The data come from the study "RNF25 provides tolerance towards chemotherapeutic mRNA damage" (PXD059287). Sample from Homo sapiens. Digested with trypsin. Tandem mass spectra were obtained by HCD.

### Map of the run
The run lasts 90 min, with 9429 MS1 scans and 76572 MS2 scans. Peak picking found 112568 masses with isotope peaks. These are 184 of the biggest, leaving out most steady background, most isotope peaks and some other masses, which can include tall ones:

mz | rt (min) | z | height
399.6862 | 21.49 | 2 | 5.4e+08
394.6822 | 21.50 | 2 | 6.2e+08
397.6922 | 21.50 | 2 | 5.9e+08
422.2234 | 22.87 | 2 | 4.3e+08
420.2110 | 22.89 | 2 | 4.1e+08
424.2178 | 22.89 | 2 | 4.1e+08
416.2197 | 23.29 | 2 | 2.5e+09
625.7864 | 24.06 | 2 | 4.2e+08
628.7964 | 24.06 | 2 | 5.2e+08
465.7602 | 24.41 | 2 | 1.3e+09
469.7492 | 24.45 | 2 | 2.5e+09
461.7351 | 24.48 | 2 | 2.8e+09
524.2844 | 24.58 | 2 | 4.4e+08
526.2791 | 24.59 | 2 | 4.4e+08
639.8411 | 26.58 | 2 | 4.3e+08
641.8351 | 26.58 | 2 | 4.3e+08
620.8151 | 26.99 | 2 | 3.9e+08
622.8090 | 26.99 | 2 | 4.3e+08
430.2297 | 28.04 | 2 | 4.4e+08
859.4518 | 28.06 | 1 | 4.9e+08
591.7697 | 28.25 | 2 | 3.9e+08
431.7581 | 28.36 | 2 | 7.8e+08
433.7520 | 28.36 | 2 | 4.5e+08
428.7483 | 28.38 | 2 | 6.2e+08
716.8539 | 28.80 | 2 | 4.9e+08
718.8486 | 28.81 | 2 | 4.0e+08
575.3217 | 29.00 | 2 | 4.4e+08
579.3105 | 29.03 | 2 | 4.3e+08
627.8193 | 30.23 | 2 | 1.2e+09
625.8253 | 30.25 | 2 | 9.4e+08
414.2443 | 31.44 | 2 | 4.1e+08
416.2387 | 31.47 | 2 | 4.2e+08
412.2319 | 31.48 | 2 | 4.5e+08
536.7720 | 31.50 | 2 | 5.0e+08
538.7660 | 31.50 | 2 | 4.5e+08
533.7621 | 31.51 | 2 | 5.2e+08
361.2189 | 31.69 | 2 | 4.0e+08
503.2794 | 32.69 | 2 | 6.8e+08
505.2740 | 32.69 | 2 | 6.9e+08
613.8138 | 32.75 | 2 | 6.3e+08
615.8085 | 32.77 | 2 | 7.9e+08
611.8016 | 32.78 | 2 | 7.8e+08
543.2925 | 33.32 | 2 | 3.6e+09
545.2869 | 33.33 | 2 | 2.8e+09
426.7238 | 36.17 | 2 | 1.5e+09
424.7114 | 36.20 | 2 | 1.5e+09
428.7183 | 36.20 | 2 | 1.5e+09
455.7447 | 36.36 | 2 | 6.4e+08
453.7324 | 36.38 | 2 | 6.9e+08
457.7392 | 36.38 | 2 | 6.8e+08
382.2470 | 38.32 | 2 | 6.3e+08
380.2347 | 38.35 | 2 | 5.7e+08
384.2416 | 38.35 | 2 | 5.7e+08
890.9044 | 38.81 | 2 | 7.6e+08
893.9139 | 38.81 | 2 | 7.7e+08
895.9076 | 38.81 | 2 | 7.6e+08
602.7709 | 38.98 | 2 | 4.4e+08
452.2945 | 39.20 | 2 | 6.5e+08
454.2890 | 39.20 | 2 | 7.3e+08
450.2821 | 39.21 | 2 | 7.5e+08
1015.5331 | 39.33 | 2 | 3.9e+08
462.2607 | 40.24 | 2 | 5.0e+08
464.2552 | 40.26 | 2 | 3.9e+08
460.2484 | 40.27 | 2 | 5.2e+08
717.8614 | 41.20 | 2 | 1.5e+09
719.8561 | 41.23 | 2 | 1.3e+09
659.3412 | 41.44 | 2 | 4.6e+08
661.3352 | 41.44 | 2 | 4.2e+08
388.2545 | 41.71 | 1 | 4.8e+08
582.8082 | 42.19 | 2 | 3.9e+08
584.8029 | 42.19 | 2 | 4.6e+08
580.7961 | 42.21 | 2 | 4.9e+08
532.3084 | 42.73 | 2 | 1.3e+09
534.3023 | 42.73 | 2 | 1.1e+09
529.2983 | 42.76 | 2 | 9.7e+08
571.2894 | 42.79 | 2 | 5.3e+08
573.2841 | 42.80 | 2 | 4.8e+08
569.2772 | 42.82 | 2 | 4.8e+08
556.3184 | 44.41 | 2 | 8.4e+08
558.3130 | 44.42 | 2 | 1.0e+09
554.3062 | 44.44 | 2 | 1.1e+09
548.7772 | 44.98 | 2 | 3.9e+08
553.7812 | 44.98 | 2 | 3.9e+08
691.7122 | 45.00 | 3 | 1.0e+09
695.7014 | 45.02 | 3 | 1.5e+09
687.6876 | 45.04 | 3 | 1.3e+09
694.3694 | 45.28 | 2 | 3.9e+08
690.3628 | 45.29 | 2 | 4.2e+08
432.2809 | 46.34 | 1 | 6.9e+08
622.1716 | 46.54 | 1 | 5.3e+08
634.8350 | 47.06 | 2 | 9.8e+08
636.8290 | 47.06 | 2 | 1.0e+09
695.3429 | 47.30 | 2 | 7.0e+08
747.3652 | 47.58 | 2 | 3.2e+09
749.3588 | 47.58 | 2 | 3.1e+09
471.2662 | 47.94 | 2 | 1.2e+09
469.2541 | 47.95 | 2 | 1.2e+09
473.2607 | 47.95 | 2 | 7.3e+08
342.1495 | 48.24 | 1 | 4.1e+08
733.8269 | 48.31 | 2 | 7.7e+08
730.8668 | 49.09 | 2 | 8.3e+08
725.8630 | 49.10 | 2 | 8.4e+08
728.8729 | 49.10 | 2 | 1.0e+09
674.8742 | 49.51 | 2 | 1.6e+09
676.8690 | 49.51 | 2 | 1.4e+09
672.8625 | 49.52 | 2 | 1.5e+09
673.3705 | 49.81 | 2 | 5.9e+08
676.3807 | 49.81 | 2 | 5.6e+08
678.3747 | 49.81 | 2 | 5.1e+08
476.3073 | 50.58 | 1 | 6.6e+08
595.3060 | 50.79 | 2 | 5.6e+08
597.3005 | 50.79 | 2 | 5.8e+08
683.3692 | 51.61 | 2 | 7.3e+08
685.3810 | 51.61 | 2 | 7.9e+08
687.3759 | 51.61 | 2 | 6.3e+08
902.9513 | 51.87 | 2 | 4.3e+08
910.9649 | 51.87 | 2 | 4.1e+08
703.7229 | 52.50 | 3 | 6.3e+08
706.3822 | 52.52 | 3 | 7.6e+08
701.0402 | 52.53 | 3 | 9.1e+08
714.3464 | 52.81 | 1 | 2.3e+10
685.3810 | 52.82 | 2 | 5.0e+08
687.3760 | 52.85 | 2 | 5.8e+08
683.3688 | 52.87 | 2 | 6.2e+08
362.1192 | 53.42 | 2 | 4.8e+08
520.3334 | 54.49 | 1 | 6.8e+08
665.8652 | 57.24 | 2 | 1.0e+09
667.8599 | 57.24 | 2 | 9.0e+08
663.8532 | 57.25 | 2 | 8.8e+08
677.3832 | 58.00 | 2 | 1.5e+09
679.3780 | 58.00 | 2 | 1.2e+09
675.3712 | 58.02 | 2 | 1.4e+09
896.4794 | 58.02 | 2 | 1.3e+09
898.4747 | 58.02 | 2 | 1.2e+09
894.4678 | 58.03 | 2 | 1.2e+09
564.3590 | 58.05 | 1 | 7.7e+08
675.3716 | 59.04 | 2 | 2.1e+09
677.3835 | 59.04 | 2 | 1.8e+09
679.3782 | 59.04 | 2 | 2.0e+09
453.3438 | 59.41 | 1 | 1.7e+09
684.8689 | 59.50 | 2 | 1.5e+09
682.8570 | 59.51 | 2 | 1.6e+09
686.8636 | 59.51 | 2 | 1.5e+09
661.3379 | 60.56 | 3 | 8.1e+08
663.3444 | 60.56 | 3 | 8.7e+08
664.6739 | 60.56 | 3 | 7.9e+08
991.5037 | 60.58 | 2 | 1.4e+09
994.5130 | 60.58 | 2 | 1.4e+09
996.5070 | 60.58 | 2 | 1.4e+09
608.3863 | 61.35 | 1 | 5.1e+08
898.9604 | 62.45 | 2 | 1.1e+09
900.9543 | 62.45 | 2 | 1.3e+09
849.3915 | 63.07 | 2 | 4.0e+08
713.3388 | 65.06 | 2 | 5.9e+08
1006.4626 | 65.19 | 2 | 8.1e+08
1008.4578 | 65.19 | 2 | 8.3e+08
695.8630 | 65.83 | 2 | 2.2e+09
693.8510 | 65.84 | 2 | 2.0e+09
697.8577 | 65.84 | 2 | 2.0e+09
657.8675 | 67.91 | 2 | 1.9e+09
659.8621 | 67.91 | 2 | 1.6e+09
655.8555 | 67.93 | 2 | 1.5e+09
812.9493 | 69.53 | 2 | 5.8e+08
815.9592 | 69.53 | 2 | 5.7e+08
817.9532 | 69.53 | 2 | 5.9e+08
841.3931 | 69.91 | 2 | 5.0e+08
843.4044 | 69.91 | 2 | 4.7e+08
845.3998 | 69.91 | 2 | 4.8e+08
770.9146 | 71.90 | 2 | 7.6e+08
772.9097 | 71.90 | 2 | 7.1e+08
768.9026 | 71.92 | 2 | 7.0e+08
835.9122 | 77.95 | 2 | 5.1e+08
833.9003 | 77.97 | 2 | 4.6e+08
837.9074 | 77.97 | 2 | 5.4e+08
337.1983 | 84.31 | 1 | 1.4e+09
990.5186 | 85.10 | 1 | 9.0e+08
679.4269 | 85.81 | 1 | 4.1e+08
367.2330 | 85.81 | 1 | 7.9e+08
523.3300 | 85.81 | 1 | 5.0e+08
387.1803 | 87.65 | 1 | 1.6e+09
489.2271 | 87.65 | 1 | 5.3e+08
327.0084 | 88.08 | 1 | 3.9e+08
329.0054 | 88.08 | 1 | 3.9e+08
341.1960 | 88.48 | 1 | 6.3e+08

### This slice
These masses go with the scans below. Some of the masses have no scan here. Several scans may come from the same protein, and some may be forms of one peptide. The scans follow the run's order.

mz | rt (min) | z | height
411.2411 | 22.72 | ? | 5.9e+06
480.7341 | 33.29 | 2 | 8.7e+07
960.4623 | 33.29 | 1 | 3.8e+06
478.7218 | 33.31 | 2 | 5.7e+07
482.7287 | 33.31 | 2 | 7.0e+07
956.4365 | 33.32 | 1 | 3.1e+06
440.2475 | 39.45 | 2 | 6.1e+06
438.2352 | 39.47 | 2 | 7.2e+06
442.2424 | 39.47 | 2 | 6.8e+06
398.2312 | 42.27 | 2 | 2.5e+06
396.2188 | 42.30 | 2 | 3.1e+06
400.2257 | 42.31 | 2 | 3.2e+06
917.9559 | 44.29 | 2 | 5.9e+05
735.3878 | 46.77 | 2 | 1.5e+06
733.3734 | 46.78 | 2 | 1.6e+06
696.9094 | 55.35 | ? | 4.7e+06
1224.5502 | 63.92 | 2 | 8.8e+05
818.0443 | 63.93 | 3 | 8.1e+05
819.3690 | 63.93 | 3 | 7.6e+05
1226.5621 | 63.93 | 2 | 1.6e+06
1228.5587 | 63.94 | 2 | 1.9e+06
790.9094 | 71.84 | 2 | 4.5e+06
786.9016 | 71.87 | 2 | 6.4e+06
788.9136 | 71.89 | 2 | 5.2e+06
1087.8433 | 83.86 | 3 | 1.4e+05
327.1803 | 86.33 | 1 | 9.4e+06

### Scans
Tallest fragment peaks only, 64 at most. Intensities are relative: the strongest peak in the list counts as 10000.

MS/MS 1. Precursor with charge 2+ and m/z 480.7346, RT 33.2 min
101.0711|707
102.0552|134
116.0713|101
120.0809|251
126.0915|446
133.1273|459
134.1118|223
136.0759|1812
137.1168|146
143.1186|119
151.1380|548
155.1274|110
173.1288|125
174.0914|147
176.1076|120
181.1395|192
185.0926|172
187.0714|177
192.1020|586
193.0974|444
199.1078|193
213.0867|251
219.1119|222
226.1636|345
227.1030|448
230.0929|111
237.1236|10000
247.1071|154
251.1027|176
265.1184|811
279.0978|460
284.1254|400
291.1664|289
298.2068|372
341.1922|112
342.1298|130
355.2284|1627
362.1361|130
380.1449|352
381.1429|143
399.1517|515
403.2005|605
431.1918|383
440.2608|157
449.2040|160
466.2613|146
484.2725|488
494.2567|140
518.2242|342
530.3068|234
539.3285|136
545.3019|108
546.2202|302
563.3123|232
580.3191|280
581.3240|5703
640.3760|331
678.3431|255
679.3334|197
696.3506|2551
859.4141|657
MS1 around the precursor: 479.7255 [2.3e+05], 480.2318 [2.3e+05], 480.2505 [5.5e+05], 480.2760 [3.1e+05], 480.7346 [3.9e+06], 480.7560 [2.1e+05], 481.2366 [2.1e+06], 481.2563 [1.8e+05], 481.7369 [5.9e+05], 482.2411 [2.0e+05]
Fragment ions: y1 151.1380, y2 298.2068, y3 355.2284, y4 484.2725, y5 581.3240, y5++ 291.1664, y6 696.3506, y7 859.4141, b2 265.1184, b3 380.1449, y1-H2O 133.1273, y1-NH3 134.1118, y4-H2O 466.2613, y5-H2O 563.3123, y6-H2O 678.3431, b2-H2O 247.1071, b3-H2O 362.1361, a2 237.1236, int DP-CO 185.0926, int EG 187.0714, int PE-CO 199.1078, int DP 213.0867, int PE 227.1030, int YD-CO 251.1027, int YD 279.0978, int PEG 284.1254, int DPE 342.1298, int DPEG 399.1517, int PEGF 431.1918, immonium E 102.0552, immonium F 120.0809, immonium Y 136.0759
Rank 1: TYDPEGFK[+4.0251]
ID confidence: confident, 99%
Next best: none close

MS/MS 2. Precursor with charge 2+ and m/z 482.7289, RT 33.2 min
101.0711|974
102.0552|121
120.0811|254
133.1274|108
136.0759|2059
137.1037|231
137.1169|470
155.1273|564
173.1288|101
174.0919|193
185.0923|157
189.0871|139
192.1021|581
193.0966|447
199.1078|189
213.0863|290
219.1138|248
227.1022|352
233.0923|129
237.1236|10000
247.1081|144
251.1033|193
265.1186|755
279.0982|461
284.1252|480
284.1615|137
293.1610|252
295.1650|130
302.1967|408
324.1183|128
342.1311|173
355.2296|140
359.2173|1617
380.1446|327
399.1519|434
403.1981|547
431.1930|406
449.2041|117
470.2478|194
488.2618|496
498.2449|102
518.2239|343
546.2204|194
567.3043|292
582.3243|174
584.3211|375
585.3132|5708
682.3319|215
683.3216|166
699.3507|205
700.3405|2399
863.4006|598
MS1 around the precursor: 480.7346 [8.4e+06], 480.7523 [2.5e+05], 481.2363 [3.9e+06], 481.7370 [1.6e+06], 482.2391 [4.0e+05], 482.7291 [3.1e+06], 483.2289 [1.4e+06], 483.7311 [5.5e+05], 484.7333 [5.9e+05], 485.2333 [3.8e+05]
Against scan 1, this peptide measures about 3.99 Da heavier. Shared peaks include scan 1's b2 and b3. Shifted by that mass: scan 1's y1 to 155.1273, y2 to 302.1967, y3 to 359.2173, y4 to 488.2618, y5 to 585.3132.
Fragment ions: y1 155.1273, y2 302.1967, y3 359.2173, y4 488.2618, y5 585.3132, y5++ 293.1610, y6 700.3405, y7 863.4006, b2 265.1186, b3 380.1446, y1-H2O 137.1169, y4-H2O 470.2478, y5-H2O 567.3043, y6-H2O 682.3319, y6-NH3 683.3216, b2-H2O 247.1081, a2 237.1236, int DP-CO 185.0923, int PE-CO 199.1078, int DP 213.0863, int PE 227.1022, int YD-CO 251.1033, int YD 279.0982, int PEG 284.1252, int DPE-H2O 324.1183, int DPE 342.1311, int DPEG 399.1519, int PEGF 431.1930, immonium E 102.0552, immonium F 120.0811, immonium Y 136.0759
Rank 1: TYDPEGFK[+8.0142]
ID confidence: confident, 99%
Next best: none close

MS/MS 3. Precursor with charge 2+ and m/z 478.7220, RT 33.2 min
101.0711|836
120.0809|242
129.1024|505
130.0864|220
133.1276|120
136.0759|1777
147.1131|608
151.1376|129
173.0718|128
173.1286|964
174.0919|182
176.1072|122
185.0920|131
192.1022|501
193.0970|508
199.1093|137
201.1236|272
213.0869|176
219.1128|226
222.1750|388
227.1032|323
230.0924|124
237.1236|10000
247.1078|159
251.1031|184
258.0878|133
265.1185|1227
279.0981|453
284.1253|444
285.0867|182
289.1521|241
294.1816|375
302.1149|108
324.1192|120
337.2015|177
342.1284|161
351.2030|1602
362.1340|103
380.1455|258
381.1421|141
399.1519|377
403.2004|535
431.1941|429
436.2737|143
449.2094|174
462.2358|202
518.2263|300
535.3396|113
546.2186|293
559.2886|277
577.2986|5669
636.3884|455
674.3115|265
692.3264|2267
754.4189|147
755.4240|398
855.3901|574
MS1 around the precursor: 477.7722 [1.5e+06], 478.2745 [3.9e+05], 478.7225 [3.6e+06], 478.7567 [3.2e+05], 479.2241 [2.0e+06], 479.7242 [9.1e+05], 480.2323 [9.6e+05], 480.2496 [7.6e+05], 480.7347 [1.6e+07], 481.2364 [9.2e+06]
Against scan 1, the neutral mass is about 4.03 Da lighter. Shared peaks include scan 1's b2 and b3. Shifted by that mass, divided by the ion's charge: that scan's y1 to 147.1131, y2 to 294.1816, y3 to 351.2030, y5 to 577.2986, y5++ to 289.1521.
Fragment ions: y1 147.1131, y2 294.1816, y3 351.2030, y5 577.2986, y5++ 289.1521, y6 692.3264, y7 855.3901, b2 265.1185, b3 380.1455, y1-H2O 129.1024, y1-NH3 130.0864, y4-H2O 462.2358, y5-H2O 559.2886, y6-H2O 674.3115, b2-H2O 247.1078, b3-H2O 362.1340, a2 237.1236, int DP-CO 185.0920, int PE-CO 199.1093, int DP 213.0869, int PE 227.1032, int YD-CO 251.1031, int YD 279.0981, int PEG 284.1253, int DPE-H2O 324.1192, int DPE 342.1284, int DPEG 399.1519, int PEGF 431.1941, immonium F 120.0809, immonium Y 136.0759
Rank 1: TYDPEGFK
ID confidence: confident, 99%
Next best: none close

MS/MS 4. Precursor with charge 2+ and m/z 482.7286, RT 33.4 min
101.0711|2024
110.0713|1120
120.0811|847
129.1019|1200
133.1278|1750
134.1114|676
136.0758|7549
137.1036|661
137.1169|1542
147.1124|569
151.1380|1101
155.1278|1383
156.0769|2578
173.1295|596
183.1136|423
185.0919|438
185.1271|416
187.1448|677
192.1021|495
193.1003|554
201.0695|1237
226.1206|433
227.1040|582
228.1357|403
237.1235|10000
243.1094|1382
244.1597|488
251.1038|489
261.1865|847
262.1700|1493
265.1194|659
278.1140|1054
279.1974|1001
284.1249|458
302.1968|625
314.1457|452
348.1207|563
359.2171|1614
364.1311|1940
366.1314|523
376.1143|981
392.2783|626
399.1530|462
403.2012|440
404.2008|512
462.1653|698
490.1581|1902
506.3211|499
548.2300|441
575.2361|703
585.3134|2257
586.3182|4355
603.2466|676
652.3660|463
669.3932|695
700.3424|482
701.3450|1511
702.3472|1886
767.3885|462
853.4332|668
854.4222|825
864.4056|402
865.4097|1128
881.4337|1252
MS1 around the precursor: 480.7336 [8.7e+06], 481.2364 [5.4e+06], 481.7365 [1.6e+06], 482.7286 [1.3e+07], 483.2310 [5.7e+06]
Same precursor as scan 2 and at about the same time. Recurring here: that scan's b2, y1, y2, y3, y5 and y6.
Fragment ions: y1 155.1278, y2 302.1968, y3 359.2171, y5 585.3134, y6 700.3424, b2 265.1194, y1-H2O 137.1169, a2 237.1235, int PEG 284.1249, int DPEG 399.1530, immonium F 120.0811, immonium Y 136.0758
Rank 1: TYDPEGFK[+8.0142]
ID confidence: leaning, 75%
Next best: none close

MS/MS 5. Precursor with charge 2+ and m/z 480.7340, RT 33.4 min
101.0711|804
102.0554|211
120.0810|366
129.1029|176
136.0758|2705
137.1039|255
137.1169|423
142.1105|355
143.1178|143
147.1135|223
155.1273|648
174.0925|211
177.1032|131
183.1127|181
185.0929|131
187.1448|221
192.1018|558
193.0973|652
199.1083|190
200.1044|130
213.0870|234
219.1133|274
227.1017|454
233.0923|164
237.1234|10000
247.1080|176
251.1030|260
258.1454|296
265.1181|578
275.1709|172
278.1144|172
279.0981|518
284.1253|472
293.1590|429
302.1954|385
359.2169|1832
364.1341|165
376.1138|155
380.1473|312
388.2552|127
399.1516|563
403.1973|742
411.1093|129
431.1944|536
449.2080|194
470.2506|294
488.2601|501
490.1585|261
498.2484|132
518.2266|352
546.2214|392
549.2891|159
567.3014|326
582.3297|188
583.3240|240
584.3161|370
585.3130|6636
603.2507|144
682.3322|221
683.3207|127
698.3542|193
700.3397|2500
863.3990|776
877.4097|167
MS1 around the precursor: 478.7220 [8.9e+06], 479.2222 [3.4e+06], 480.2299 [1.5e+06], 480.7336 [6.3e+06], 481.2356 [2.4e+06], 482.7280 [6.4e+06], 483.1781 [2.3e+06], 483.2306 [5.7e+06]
Fragment ions: none
Rank 1: none found

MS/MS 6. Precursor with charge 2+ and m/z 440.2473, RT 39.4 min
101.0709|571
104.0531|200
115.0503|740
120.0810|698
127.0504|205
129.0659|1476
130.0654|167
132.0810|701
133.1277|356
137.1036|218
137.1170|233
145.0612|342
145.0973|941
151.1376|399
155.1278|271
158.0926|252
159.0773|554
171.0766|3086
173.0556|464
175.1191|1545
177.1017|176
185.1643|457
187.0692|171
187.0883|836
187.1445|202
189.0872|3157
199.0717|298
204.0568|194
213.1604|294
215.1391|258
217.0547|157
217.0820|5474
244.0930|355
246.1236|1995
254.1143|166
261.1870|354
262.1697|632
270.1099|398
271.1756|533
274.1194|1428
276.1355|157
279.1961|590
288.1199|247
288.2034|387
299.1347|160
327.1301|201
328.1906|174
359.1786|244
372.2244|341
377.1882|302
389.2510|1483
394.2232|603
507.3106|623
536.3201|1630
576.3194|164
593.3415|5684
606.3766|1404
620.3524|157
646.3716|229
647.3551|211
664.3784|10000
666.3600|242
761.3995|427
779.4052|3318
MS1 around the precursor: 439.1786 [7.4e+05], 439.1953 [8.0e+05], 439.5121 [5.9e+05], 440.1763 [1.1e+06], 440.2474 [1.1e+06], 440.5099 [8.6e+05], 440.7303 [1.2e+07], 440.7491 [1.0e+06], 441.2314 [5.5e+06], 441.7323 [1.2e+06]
Fragment ions: y1 151.1376, y2 279.1961, y3 394.2232, y4 507.3106, y5 606.3766, b2 274.1194, y1-H2O 133.1277, y2-H2O 261.1870, y2-NH3 262.1697, a2 246.1236, immonium Q 101.0709
Rank 1: SWVIDQK[+4.0251]
ID confidence: fairly confident, 90%
Next best: none close

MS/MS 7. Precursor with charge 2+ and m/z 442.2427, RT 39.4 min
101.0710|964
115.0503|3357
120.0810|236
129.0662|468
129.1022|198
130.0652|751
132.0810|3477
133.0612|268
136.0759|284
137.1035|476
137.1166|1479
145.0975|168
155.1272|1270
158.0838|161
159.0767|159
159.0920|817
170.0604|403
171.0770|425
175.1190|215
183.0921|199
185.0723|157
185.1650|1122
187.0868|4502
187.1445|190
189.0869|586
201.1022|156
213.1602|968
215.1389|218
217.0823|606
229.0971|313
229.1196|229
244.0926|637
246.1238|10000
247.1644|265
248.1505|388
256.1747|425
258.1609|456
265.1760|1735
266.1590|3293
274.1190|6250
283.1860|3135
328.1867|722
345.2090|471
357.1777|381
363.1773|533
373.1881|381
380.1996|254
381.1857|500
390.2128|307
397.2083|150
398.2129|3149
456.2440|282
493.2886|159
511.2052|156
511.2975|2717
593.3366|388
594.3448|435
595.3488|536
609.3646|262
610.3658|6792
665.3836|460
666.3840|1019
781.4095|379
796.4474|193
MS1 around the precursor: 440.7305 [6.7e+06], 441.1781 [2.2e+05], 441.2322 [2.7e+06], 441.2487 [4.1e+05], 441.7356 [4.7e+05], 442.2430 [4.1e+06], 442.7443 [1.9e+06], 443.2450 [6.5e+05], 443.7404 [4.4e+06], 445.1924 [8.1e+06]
Compared with scan 6, this peptide measures about 3.99 Da heavier. The peaks in common include scan 6's b2. Shifted by that mass: scan 6's y1 to 155.1272, y2 to 283.1860, y3 to 398.2129, y4 to 511.2975, y5 to 610.3658.
Fragment ions: y1 155.1272, y2 283.1860, y3 398.2129, y4 511.2975, y5 610.3658, y6 796.4474, b2 274.1190, b3 373.1881, y1-H2O 137.1166, y2-H2O 265.1760, y2-NH3 266.1590, y3-H2O 380.1996, y3-NH3 381.1857, y4-H2O 493.2886, y5-NH3 593.3366, y6-NH3++ 390.2128, a2 246.1238, int VI-CO 185.1650, int VI 213.1602, int ID 229.1196, int DQ 244.0926, int VID 328.1867, int IDQ 357.1777, int VIDQ 456.2440, immonium Q 101.0710, immonium W 159.0920
Rank 1: SWVIDQK[+8.0142]
ID confidence: confident, 99%
Next best: none close

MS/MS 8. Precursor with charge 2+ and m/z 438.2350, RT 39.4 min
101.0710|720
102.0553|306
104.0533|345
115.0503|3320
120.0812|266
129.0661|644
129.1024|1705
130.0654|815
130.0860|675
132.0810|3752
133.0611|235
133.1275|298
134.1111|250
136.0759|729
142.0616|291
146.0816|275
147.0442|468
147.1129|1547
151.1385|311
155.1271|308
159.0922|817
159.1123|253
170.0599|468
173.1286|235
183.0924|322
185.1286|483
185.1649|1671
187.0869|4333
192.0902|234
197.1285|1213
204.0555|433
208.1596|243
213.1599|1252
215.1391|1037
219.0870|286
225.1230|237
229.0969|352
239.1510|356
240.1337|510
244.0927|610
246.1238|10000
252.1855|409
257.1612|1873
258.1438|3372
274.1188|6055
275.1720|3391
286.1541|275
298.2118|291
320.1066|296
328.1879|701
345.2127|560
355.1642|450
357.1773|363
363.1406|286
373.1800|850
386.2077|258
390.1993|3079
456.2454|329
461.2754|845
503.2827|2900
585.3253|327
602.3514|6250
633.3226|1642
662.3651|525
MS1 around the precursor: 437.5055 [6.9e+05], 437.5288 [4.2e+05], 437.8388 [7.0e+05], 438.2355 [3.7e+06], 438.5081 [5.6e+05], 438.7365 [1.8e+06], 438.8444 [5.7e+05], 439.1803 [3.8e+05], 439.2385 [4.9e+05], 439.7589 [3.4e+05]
Against scan 6, this peptide measures about 4.02 Da lighter. Recurring here: scan 6's b2. Moved by the same mass: that scan's y1 to 147.1129, y2 to 275.1720, y3 to 390.1993, y4 to 503.2827, y5 to 602.3514.
Fragment ions: y1 147.1129, y2 275.1720, y3 390.1993, y4 503.2827, y5 602.3514, b2 274.1188, y1-H2O 129.1024, y1-NH3 130.0860, y2-H2O 257.1612, y2-NH3 258.1438, y5-NH3 585.3253, y6-NH3++ 386.2077, a2 246.1238, int VI-CO 185.1649, int VI 213.1599, int DQ 244.0927, int WV 286.1541, int VID 328.1879, int IDQ 357.1773, int VIDQ 456.2454, immonium Q 101.0710, immonium W 159.0922
Rank 1: SWVIDQK
ID confidence: confident, 99%
Next best: none close

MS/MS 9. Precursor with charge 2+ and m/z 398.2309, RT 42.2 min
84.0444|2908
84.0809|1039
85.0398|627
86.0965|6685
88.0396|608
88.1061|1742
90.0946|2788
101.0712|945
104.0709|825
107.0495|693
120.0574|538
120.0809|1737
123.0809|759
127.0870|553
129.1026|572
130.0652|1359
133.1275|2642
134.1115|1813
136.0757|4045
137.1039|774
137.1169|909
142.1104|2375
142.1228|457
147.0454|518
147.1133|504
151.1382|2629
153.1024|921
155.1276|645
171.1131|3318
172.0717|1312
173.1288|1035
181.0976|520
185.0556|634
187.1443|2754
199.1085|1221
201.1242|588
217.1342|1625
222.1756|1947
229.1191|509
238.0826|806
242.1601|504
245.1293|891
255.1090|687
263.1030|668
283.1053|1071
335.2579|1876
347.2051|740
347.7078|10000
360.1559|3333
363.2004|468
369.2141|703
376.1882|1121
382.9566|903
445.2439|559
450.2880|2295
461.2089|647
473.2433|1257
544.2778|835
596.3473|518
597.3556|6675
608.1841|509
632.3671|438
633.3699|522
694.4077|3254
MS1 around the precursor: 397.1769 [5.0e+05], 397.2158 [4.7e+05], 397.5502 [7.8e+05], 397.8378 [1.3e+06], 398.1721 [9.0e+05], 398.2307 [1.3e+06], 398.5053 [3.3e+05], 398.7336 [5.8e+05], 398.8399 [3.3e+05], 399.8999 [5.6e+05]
Fragment ions: y1 151.1382, y2 222.1756, y3 335.2579, y4 450.2880, y5 597.3556, y6 694.4077, y6++ 347.7078, b2 199.1085, b4 461.2089, y1-H2O 133.1275, y1-NH3 134.1115, y4-NH3++ 217.1342, b2-H2O 181.0976, a2 171.1131, int DL-CO 201.1242, int DL 229.1191, int PF 245.1293, int FD 263.1030, int PFD 360.1559, int FDL 376.1882, int PFDL 473.2433, int PFDLA 544.2778, immonium L/I 86.0965, immonium D 88.0396, immonium F 120.0809
Rank 1: TPFDLAK[+4.0251]
ID confidence: confident, 99%
Next best: none close

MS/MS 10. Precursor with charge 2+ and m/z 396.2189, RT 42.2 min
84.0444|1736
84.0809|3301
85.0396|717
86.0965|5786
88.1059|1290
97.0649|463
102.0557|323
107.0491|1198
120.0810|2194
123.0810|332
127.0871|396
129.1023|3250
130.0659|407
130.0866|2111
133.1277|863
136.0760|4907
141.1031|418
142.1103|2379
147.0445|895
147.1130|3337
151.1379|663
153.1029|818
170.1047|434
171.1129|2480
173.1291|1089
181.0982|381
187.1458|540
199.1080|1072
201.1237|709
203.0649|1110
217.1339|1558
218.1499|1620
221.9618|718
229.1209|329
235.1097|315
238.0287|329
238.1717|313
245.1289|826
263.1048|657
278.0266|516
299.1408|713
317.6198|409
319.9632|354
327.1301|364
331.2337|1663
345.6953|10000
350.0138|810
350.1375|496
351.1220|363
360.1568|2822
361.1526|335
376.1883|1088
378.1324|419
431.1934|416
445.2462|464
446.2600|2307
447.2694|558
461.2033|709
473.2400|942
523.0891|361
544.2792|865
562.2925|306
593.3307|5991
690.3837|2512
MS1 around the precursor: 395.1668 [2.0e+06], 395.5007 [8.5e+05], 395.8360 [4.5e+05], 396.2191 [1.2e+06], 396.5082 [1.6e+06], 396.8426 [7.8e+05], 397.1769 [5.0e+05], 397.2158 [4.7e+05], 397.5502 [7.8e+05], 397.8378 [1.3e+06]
Compared with scan 9, this peptide measures about 4.02 Da lighter. Recurring here: that scan's b2 and b4. Shifted by that mass: scan 9's y1 to 147.1130, y2 to 218.1499, y3 to 331.2337, y4 to 446.2600, y5 to 593.3307.
Fragment ions: y1 147.1130, y2 218.1499, y3 331.2337, y4 446.2600, y5 593.3307, y6 690.3837, y6++ 345.6953, b2 199.1080, b4 461.2033, y1-H2O 129.1023, y1-NH3 130.0866, y2-NH3 201.1237, b2-H2O 181.0982, a2 171.1129, int PF-CO 217.1339, int DL 229.1209, int FD-CO 235.1097, int PF 245.1289, int FD 263.1048, int PFD 360.1568, int FDL 376.1883, int PFDL 473.2400, int PFDLA 544.2792, immonium K-NH3 84.0809, immonium L/I 86.0965, immonium F 120.0810
Rank 1: TPFDLAK
ID confidence: confident, 99%
Next best: none close

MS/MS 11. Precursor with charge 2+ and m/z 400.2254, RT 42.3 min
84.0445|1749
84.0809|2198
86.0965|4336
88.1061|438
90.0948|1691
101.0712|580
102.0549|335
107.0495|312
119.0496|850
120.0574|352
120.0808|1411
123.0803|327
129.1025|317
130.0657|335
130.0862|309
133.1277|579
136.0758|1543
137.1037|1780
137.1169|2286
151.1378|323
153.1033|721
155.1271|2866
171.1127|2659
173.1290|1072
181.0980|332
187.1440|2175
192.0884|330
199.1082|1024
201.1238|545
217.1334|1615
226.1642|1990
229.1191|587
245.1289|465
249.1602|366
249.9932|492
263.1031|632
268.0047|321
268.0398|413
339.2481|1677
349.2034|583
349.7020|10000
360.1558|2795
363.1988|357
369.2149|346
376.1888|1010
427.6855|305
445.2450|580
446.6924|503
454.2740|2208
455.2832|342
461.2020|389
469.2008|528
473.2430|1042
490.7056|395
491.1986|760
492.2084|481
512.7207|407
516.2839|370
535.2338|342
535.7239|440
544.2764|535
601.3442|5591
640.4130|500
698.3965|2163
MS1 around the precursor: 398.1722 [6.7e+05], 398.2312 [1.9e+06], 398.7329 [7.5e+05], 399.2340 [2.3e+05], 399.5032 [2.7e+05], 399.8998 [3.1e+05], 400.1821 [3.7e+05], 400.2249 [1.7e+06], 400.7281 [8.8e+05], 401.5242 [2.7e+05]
Compared with scan 10, this peptide measures about 8.01 Da heavier. Shared peaks include that scan's b2 and b4. Moved by the same mass: scan 10's y1 to 155.1271, y2 to 226.1642, y3 to 339.2481, y4 to 454.2740, y5 to 601.3442.
Fragment ions: y1 155.1271, y2 226.1642, y3 339.2481, y4 454.2740, y5 601.3442, y6 698.3965, y6++ 349.7020, b2 199.1082, b4 461.2020, y1-H2O 137.1169, b2-H2O 181.0980, a2 171.1127, int DL-CO 201.1238, int PF-CO 217.1334, int DL 229.1191, int PF 245.1289, int FD 263.1031, int PFD 360.1558, int FDL 376.1888, int PFDL 473.2430, int PFDLA 544.2764, immonium L/I 86.0965, immonium F 120.0808
Rank 1: TPFDLAK[+8.0142]
ID confidence: confident, 99%
Next best: none close

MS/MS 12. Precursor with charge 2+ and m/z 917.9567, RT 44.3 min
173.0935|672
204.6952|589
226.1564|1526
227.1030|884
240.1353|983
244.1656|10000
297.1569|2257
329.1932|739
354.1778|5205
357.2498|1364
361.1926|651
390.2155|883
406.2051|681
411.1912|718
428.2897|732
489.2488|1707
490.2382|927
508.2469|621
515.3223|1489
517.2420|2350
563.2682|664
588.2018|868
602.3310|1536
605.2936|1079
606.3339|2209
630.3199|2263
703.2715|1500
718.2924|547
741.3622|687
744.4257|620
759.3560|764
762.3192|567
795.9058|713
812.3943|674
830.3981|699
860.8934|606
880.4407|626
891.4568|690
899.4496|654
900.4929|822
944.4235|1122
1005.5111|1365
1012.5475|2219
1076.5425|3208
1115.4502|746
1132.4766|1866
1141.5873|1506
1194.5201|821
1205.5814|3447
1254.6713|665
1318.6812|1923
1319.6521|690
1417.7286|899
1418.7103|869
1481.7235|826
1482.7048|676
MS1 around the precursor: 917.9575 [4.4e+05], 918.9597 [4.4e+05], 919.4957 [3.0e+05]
Fragment ions: y2 244.1656, y3 357.2498, y4 428.2897, y5 515.3223, y7 744.4257, y8 891.4568, y9 1005.5111, y10 1076.5425, y11 1205.5814, y12 1318.6812, y13 1481.7235, y13++ 741.3622, b2 354.1778, b3 517.2420, b4 630.3199, b5 759.3560, b6 830.3981, y2-H2O 226.1564, y10-CH4SO 1012.5475, y11-CH4SO 1141.5873, y12-CH4SO 1254.6713, y13-CH4SO 1417.7286, b6-H2O 812.3943, a3 489.2488, a4 602.3310
Rank 1: [-17.0265]-QK[+114.0429]YLEANM[+15.9949]TQSALPK
ID confidence: confident, 99%
Next best: none close

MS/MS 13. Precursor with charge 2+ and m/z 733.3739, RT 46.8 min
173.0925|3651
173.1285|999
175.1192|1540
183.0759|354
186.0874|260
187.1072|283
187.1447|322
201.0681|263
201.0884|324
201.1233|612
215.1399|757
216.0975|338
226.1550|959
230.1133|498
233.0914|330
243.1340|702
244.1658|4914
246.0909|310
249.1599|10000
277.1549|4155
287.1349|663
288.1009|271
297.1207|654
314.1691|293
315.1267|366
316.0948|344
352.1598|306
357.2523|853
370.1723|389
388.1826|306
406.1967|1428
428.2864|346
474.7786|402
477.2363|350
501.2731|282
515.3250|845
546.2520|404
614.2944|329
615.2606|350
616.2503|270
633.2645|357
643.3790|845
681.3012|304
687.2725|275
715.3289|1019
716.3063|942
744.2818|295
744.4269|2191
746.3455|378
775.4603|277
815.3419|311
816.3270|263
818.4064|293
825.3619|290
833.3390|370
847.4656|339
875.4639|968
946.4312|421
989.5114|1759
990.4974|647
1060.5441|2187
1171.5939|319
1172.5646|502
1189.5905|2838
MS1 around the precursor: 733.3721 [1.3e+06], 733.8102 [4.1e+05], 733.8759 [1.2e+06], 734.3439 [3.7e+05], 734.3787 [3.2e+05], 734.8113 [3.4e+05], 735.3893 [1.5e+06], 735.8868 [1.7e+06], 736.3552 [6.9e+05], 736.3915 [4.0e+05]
Relative to scan 12, the neutral mass is about 369.17 Da lighter. The peaks in common include that scan's y2, y3, y4, y5 and y7.
Fragment ions: y2 244.1658, y3 357.2523, y4 428.2864, y5 515.3250, y6 643.3790, y7 744.4269, y8 875.4639, y9 989.5114, y10 1060.5441, y11 1189.5905, b2 277.1549, b3 406.1967, b4 477.2363, y2-H2O 226.1550, y11-H2O 1171.5939, y11-NH3 1172.5646, b3-H2O 388.1826, a2 249.1599, int EA-CO 173.0925, int EA-H2O 183.0759, int AN 186.0874, int EA 201.0884, int LE-CO 215.1399, int QS 216.0975, int TQ 230.1133, int LE 243.1340, int NM 246.0909, int QSA 287.1349, int LEA 314.1691
Rank 1: YLEANMTQSALPK
ID confidence: confident, 99%
Next best: none close

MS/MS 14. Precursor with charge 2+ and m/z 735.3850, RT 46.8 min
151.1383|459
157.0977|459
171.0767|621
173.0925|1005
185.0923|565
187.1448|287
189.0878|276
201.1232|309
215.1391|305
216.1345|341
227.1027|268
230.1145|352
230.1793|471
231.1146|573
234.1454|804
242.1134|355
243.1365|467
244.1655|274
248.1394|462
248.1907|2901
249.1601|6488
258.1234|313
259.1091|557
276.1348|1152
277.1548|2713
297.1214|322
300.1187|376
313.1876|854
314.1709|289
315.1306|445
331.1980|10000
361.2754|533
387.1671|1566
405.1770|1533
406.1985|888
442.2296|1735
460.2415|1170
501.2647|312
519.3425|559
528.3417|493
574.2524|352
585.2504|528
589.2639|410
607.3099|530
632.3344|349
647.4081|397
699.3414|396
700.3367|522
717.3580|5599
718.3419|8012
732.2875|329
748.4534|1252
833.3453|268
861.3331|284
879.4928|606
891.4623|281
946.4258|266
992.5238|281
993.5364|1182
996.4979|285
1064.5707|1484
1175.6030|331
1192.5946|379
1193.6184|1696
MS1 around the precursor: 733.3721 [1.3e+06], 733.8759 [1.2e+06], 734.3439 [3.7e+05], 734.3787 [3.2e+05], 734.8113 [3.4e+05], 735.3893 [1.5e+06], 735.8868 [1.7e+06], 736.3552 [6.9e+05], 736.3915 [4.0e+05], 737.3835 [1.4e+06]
Compared with scan 13, the neutral mass is about 4.02 Da heavier. Shared peaks include that scan's b2 and b3. Shifted by that mass: scan 13's y2 to 248.1907, y3 to 361.2754, y5 to 519.3425, y6 to 647.4081, y7 to 748.4534.
Fragment ions: y1 151.1383, y2 248.1907, y3 361.2754, y5 519.3425, y6 647.4081, y7 748.4534, y8 879.4928, y9 993.5364, y10 1064.5707, y11 1193.6184, b2 277.1548, b3 406.1985, y2-H2O 230.1793, y11-H2O 1175.6030, b5-NH3 574.2524, a2 249.1601, int EAN-H2O 297.1214, int LEA 314.1709, int EAN 315.1306
Rank 1: YLEANMTQSALPK[+4.0251]
ID confidence: confident, 99%
Next best: none close

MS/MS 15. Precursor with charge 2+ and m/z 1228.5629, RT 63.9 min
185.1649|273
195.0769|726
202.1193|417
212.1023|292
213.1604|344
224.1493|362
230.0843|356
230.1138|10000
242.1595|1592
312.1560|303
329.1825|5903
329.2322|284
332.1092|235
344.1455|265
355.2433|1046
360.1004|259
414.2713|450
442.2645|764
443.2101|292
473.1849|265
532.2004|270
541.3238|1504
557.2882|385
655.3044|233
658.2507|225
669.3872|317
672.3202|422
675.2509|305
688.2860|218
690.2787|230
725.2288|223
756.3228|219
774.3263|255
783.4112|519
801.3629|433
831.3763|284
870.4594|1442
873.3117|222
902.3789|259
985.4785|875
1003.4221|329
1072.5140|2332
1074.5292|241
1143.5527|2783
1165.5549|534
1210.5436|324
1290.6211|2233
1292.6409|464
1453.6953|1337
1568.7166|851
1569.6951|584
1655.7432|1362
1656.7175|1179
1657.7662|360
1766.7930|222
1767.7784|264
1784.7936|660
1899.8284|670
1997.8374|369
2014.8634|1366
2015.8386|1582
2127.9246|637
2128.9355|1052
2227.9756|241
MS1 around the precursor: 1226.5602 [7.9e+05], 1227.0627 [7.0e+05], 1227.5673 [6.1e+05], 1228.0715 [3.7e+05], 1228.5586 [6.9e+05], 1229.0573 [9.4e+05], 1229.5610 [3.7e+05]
Fragment ions: y2 242.1595, y3 355.2433, y4 541.3238, y5 669.3872, y7 870.4594, y8 985.4785, y9 1072.5140, y10 1143.5527, y11 1290.6211, y12 1453.6953, y13 1568.7166, y14 1655.7432, y15 1784.7936, y16 1899.8284, y18 2127.9246, b2 230.1138, b3 329.1825, b4 442.2645, b5 557.2882, b6 672.3202, b7 801.3629, b9 1003.4221, y2-H2O 224.1493, y15-H2O 1766.7930, y15-NH3 1767.7784, b2-H2O 212.1023, b3-NH3 312.1560, a2 202.1193, a4 414.2713, int VI-CO 185.1649, int VI 213.1604, int DES 332.1092, int IDD 344.1455, int IDDE 473.1849, y18 iso1 2128.9355
Rank 1: TQVIDDESDYFASDSNQWLSK[+8.0142]
ID confidence: fairly confident, 90%
Next best: none close

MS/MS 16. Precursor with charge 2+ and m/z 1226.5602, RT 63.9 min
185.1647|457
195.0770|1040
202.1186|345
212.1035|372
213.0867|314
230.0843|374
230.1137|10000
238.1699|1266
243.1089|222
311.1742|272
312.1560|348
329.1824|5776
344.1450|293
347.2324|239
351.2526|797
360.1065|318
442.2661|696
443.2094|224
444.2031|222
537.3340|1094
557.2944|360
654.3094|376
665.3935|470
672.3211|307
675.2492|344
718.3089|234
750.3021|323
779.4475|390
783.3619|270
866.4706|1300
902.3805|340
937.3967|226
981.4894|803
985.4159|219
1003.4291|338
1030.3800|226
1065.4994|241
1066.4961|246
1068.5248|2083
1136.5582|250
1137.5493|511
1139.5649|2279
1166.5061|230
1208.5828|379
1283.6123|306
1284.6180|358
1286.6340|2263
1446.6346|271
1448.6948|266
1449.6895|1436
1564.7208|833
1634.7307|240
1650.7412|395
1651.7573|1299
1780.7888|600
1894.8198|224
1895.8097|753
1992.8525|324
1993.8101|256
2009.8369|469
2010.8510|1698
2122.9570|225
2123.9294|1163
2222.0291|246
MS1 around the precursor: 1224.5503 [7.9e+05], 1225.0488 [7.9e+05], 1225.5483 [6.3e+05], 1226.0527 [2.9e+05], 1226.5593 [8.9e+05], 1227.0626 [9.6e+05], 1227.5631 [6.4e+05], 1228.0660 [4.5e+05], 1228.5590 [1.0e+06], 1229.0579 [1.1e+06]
Against scan 15, the neutral mass is about 4.01 Da lighter. Recurring here: scan 15's b2, b3, b4, b5, b6 and b9. Moved by the same mass: that scan's y5 to 665.3935, y7 to 866.4706, y8 to 981.4894, y9 to 1068.5248, y10 to 1139.5649.
Fragment ions: y2 238.1699, y3 351.2526, y4 537.3340, y5 665.3935, y7 866.4706, y8 981.4894, y9 1068.5248, y10 1139.5649, y11 1286.6340, y12 1449.6895, y13 1564.7208, y14 1651.7573, y15 1780.7888, y16 1895.8097, y17 2010.8510, y18 2123.9294, b2 230.1137, b3 329.1824, b4 442.2661, b5 557.2944, b6 672.3211, b9 1003.4291, y14-NH3 1634.7307, y17-H2O 1992.8525, y17-NH3 1993.8101, b2-H2O 212.1035, b2-NH3 213.0867, b3-H2O 311.1742, b3-NH3 312.1560, b6-H2O 654.3094, b9-H2O 985.4159, a2 202.1186, int NQ 243.1089, int IDD 344.1450, int DDE 360.1065
Rank 1: TQVIDDESDYFASDSNQWLSK[+4.0251]
ID confidence: confident, 99%
Next best: none close

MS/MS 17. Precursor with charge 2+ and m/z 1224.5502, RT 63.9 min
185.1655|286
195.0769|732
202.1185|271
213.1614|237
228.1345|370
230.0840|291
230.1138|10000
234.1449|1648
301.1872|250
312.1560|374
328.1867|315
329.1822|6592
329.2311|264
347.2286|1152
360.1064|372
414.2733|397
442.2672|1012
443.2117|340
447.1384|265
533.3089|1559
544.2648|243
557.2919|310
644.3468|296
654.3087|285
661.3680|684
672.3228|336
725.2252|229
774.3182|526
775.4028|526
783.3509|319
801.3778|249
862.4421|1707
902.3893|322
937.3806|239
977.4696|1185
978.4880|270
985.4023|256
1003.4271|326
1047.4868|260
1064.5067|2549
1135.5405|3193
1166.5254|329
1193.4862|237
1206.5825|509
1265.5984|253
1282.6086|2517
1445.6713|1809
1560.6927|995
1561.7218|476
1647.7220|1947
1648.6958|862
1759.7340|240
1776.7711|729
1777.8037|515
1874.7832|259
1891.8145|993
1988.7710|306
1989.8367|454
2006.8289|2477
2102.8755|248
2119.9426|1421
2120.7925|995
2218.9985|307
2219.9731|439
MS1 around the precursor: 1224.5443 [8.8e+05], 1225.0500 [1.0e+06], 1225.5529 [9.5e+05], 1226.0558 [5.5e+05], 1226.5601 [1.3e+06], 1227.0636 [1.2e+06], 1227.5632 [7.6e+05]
Against scan 16, this peptide measures about 4.02 Da lighter. Recurring here: scan 16's b2, b3, b4, b5, b6 and b9. Moved by the same mass: that scan's y2 to 234.1449, y3 to 347.2286, y4 to 533.3089, y5 to 661.3680, y7 to 862.4421.
Fragment ions: y2 234.1449, y3 347.2286, y4 533.3089, y5 661.3680, y7 862.4421, y8 977.4696, y9 1064.5067, y10 1135.5405, y11 1282.6086, y12 1445.6713, y13 1560.6927, y14 1647.7220, y15 1776.7711, y16 1891.8145, y17 2006.8289, y19 2218.9985, b2 230.1138, b3 329.1822, b4 442.2672, b5 557.2919, b6 672.3228, b9 1003.4271, y5-NH3 644.3468, y15-NH3 1759.7340, y16-NH3 1874.7832, y18-NH3 2102.8755, b3-NH3 312.1560, b6-H2O 654.3087, b7-H2O 783.3509, a2 202.1185, a3 301.1872, a4 414.2733, int VI-CO 185.1655, int VI 213.1614, int QV 228.1345, int VID 328.1867, int DDE 360.1064, int VIDD 443.2117, int DDES 447.1384
Rank 1: TQVIDDESDYFASDSNQWLSK
ID confidence: confident, 99%
Next best: none close

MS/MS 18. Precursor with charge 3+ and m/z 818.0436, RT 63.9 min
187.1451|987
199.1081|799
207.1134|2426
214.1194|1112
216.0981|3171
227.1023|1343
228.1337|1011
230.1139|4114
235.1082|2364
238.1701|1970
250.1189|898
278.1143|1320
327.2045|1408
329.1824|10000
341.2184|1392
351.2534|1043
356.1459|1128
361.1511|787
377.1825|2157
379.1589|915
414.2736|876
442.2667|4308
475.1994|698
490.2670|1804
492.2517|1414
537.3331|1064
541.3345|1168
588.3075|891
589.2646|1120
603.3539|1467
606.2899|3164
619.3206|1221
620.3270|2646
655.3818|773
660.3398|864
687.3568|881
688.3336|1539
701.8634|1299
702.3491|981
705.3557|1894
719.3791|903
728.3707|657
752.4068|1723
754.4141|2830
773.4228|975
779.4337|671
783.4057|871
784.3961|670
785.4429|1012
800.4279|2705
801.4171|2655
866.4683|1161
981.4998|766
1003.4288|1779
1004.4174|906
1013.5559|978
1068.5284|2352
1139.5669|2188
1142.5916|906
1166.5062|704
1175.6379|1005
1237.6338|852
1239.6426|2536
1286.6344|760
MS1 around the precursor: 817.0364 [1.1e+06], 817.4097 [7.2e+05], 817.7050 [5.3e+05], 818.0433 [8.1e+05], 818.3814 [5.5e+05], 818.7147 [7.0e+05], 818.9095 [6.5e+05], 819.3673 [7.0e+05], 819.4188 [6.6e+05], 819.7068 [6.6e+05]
Same neutral mass as scan 16, in a different charge state and at about the same time. The peaks in common include scan 16's y2, y3, y4, y7, y8, y9, y10 and y11.
Fragment ions: y2 238.1701, y3 351.2534, y4 537.3331, y6 779.4337, y7 866.4683, y8 981.4998, y9 1068.5284, y10 1139.5669, y11 1286.6344, b2 230.1139, b3 329.1824, b4 442.2667, b9 1003.4288, a4 414.2736, int QVI 341.2184
Rank 1: TQVIDDESDYFASDSNQWLSK[+4.0251]
ID confidence: confident, 99%
Next best: none close

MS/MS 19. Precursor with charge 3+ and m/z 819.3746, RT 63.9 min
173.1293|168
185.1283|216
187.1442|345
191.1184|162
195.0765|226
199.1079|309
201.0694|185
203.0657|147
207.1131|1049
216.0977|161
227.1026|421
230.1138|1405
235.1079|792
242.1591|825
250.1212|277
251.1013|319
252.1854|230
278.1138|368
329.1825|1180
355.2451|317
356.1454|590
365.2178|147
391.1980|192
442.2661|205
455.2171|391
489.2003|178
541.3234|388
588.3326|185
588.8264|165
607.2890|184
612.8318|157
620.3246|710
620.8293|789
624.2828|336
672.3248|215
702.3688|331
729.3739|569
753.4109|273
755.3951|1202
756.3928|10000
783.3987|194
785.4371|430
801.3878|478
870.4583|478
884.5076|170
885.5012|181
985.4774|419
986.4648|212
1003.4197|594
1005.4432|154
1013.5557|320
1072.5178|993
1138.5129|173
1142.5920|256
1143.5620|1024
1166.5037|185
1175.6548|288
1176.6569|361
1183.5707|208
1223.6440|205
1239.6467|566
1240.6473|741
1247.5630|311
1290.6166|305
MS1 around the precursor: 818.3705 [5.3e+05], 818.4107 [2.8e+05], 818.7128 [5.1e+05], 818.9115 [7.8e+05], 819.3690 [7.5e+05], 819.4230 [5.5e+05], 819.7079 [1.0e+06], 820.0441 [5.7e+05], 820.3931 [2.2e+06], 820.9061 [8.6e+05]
The same neutral mass as scan 15, at another charge and at about the same time. Recurring here: scan 15's y2, y3, y4, y7, y8, y9, y10 and y11.
Fragment ions: y2 242.1591, y3 355.2451, y4 541.3234, y7 870.4583, y8 985.4774, y9 1072.5178, y10 1143.5620, y11 1290.6166, b2 230.1138, b3 329.1825, b4 442.2661, b6 672.3248, b9 1003.4197, b10 1166.5037
Rank 1: TQVIDDESDYFASDSNQWLSK[+8.0142]
ID confidence: confident, 99%
Next best: none close

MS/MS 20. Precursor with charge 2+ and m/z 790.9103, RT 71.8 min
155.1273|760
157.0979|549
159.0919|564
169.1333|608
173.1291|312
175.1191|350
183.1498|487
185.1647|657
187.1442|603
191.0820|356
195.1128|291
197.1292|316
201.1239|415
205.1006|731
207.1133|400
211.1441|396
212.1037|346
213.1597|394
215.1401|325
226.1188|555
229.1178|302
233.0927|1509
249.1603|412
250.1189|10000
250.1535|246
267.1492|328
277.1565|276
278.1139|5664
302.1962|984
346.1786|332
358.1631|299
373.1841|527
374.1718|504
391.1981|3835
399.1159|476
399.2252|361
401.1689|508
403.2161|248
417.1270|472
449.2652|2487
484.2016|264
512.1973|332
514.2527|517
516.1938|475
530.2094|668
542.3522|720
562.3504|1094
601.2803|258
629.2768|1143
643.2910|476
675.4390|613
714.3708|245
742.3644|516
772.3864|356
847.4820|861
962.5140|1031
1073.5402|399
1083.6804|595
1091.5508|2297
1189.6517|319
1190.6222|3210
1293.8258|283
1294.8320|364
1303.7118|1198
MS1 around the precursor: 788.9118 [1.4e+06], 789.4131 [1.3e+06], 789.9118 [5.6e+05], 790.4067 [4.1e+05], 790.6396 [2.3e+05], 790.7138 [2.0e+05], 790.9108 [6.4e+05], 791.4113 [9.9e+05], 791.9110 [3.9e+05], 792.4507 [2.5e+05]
Fragment ions: y1 155.1273, y2 302.1962, y3 449.2652, y4 562.3504, y5 675.4390, y7 847.4820, y8 962.5140, y9 1091.5508, y10 1190.6222, y11 1303.7118, b2 278.1139, b3 391.1981, y9-H2O 1073.5402, b3-H2O 373.1841, b3-NH3 374.1718, a2 250.1189, int IV-CO 185.1647, int VE-CO 201.1239, int IV 213.1597, int VE 229.1178, int YI-CO 249.1603, int YI 277.1565, int GDII 399.2252, int VEDG 401.1689, int EDGD 417.1270
Rank 1: NYIVEDGDIIFFK[+8.0142]
ID confidence: confident, 99%
Next best: none close

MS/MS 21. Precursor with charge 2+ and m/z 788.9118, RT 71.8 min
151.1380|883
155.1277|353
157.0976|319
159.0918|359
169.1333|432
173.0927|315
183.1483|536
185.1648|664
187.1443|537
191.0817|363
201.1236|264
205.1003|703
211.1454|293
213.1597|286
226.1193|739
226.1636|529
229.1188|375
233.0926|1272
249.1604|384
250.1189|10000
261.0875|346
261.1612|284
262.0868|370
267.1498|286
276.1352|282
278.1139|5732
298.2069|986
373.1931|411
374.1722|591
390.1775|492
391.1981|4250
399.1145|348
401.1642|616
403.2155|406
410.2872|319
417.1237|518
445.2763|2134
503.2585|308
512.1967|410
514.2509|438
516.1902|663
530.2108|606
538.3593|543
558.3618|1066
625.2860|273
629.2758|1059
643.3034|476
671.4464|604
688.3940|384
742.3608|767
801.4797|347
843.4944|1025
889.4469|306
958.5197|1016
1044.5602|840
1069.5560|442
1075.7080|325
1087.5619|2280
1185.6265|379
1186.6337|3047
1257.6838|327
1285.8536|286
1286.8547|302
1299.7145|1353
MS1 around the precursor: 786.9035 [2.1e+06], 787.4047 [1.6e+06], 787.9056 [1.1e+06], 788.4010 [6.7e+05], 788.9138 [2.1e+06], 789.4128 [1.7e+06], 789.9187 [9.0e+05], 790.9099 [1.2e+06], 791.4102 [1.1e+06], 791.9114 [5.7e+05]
Compared with scan 20, this peptide measures about 4.00 Da lighter. Recurring here: scan 20's b2 and b3. Moved by the same mass: that scan's y2 to 298.2069, y3 to 445.2763, y4 to 558.3618, y5 to 671.4464, y7 to 843.4944.
Fragment ions: y1 151.1380, y2 298.2069, y3 445.2763, y4 558.3618, y5 671.4464, y7 843.4944, y8 958.5197, y9 1087.5619, y10 1186.6337, y11 1299.7145, b2 278.1139, b3 391.1981, y9-H2O 1069.5560, b2-NH3 261.0875, b3-NH3 374.1722, a2 250.1189, int IV-CO 185.1648, int VE-CO 201.1236, int IV 213.1597, int VE 229.1188, int IF 261.1612, int VEDG 401.1642, int EDGD 417.1237
Rank 1: NYIVEDGDIIFFK[+4.0251]
ID confidence: confident, 99%
Next best: none close

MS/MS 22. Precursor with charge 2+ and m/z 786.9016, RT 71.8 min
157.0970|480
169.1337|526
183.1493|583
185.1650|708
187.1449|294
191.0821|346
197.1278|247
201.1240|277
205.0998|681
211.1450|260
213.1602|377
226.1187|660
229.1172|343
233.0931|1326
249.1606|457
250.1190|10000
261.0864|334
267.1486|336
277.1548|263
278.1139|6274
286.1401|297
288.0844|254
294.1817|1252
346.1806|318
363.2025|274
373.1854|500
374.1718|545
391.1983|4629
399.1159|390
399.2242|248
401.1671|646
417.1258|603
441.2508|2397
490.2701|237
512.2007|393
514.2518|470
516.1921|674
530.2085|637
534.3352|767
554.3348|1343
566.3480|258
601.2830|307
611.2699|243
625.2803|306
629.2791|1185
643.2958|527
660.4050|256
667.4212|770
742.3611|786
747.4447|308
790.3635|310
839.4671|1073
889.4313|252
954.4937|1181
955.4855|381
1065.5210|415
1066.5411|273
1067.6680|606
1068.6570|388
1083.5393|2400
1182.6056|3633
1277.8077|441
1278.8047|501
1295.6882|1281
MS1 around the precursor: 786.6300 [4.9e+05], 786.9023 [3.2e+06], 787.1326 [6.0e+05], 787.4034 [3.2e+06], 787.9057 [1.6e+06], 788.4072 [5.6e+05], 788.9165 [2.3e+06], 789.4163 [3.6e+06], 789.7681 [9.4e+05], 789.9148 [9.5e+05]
Compared with scan 21, the neutral mass is about 4.02 Da lighter. Recurring here: that scan's b2 and b3. Shifted by that mass: scan 21's y2 to 294.1817, y3 to 441.2508, y4 to 554.3348, y5 to 667.4212, y7 to 839.4671.
Fragment ions: y2 294.1817, y3 441.2508, y4 554.3348, y5 667.4212, y7 839.4671, y8 954.4937, y9 1083.5393, y10 1182.6056, y11 1295.6882, b2 278.1139, b3 391.1983, b4 490.2701, y2-NH3 277.1548, y9-H2O 1065.5210, b2-NH3 261.0864, b3-H2O 373.1854, b3-NH3 374.1718, a2 250.1190, a3 363.2025, int IV-CO 185.1650, int VE-CO 201.1240, int IV 213.1602, int VE 229.1172, int GDI 286.1401, int DGD 288.0844, int GDII 399.2242, int VEDG 401.1671, int EDGD 417.1258
Rank 1: NYIVEDGDIIFFK
ID confidence: confident, 99%
Next best: none close

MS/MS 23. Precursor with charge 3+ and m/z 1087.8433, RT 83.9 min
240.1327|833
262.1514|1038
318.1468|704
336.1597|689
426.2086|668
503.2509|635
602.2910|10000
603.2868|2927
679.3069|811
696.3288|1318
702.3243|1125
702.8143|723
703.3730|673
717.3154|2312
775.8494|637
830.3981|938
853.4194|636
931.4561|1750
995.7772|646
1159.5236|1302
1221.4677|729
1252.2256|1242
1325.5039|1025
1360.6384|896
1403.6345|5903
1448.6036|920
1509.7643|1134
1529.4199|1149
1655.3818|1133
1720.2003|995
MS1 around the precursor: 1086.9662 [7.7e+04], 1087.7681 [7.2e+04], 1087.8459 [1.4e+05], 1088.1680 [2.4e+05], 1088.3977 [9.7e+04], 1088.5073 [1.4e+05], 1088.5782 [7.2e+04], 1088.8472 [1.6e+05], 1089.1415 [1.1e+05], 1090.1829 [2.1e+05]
Fragment ions: y2 262.1514, y5 602.2910, y6 717.3154, y7 830.3981, y8 931.4561, y9 1159.5236, y11 1403.6345, y11++ 702.3243, y12++ 775.8494, b3 336.1597, b6 696.3288, b3-H2O 318.1468, b6-NH3 679.3069
Rank 1: STFFNVLTNSQASAENFPFC[+125.0477]TIDPNESR
ID confidence: fairly confident, 90%
Next best: none close

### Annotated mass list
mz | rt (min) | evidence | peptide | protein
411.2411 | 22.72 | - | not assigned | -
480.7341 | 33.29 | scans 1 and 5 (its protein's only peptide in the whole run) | TYDPEGFK[+4.0251] | NUDT10 (or a close relative) (rests on one peptide)
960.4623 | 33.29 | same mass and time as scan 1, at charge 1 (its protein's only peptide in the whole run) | TYDPEGFK[+4.0251] | NUDT10 (or a close relative) (rests on one peptide)
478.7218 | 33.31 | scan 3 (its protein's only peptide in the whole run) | TYDPEGFK | NUDT10 (or a close relative) (rests on one peptide)
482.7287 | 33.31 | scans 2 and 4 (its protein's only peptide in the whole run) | TYDPEGFK[+8.0142] | NUDT10 (or a close relative) (rests on one peptide)
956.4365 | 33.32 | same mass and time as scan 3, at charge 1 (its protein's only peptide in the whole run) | TYDPEGFK | NUDT10 (or a close relative) (rests on one peptide)
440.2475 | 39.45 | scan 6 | SWVIDQK[+4.0251] | OLA1
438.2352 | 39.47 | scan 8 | SWVIDQK | OLA1
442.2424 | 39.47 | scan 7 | SWVIDQK[+8.0142] | OLA1
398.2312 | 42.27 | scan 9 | TPFDLAK[+4.0251] | TRIP4
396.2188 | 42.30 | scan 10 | TPFDLAK | TRIP4
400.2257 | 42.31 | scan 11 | TPFDLAK[+8.0142] | TRIP4
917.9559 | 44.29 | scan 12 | [-17.0265]-QK[+114.0429]YLEANM[+15.9949]TQSALPK | OLA1
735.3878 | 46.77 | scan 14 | YLEANMTQSALPK[+4.0251] | OLA1
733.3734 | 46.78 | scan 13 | YLEANMTQSALPK | OLA1
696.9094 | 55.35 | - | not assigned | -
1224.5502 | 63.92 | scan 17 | TQVIDDESDYFASDSNQWLSK | TRIP4
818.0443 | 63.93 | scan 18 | TQVIDDESDYFASDSNQWLSK[+4.0251] | TRIP4
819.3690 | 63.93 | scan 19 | TQVIDDESDYFASDSNQWLSK[+8.0142] | TRIP4
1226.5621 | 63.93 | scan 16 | TQVIDDESDYFASDSNQWLSK[+4.0251] | TRIP4
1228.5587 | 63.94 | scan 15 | TQVIDDESDYFASDSNQWLSK[+8.0142] | TRIP4
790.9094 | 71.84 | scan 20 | NYIVEDGDIIFFK[+8.0142] | OLA1
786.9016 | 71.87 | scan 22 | NYIVEDGDIIFFK | OLA1
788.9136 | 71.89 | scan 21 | NYIVEDGDIIFFK[+4.0251] | OLA1
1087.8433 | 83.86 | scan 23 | STFFNVLTNSQASAENFPFC[+125.0477]TIDPNESR | OLA1
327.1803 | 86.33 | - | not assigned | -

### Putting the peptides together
- Scans 6, 7, 8, 12, 13, 14, 20, 21, 22 and 23: 5 peptides of Obg-like ATPase 1 (OLA1, Q9NTK5). These scans cover residues 36-63, 191-197, 280-294 and 374-386 of its 396 residues.
- Scans 9, 10, 11, 15, 16, 17, 18 and 19: 2 peptides of Activating signal cointegrator 1 (TRIP4, Q15650). These scans cover residues 129-135 and 280-300 of its 581 residues.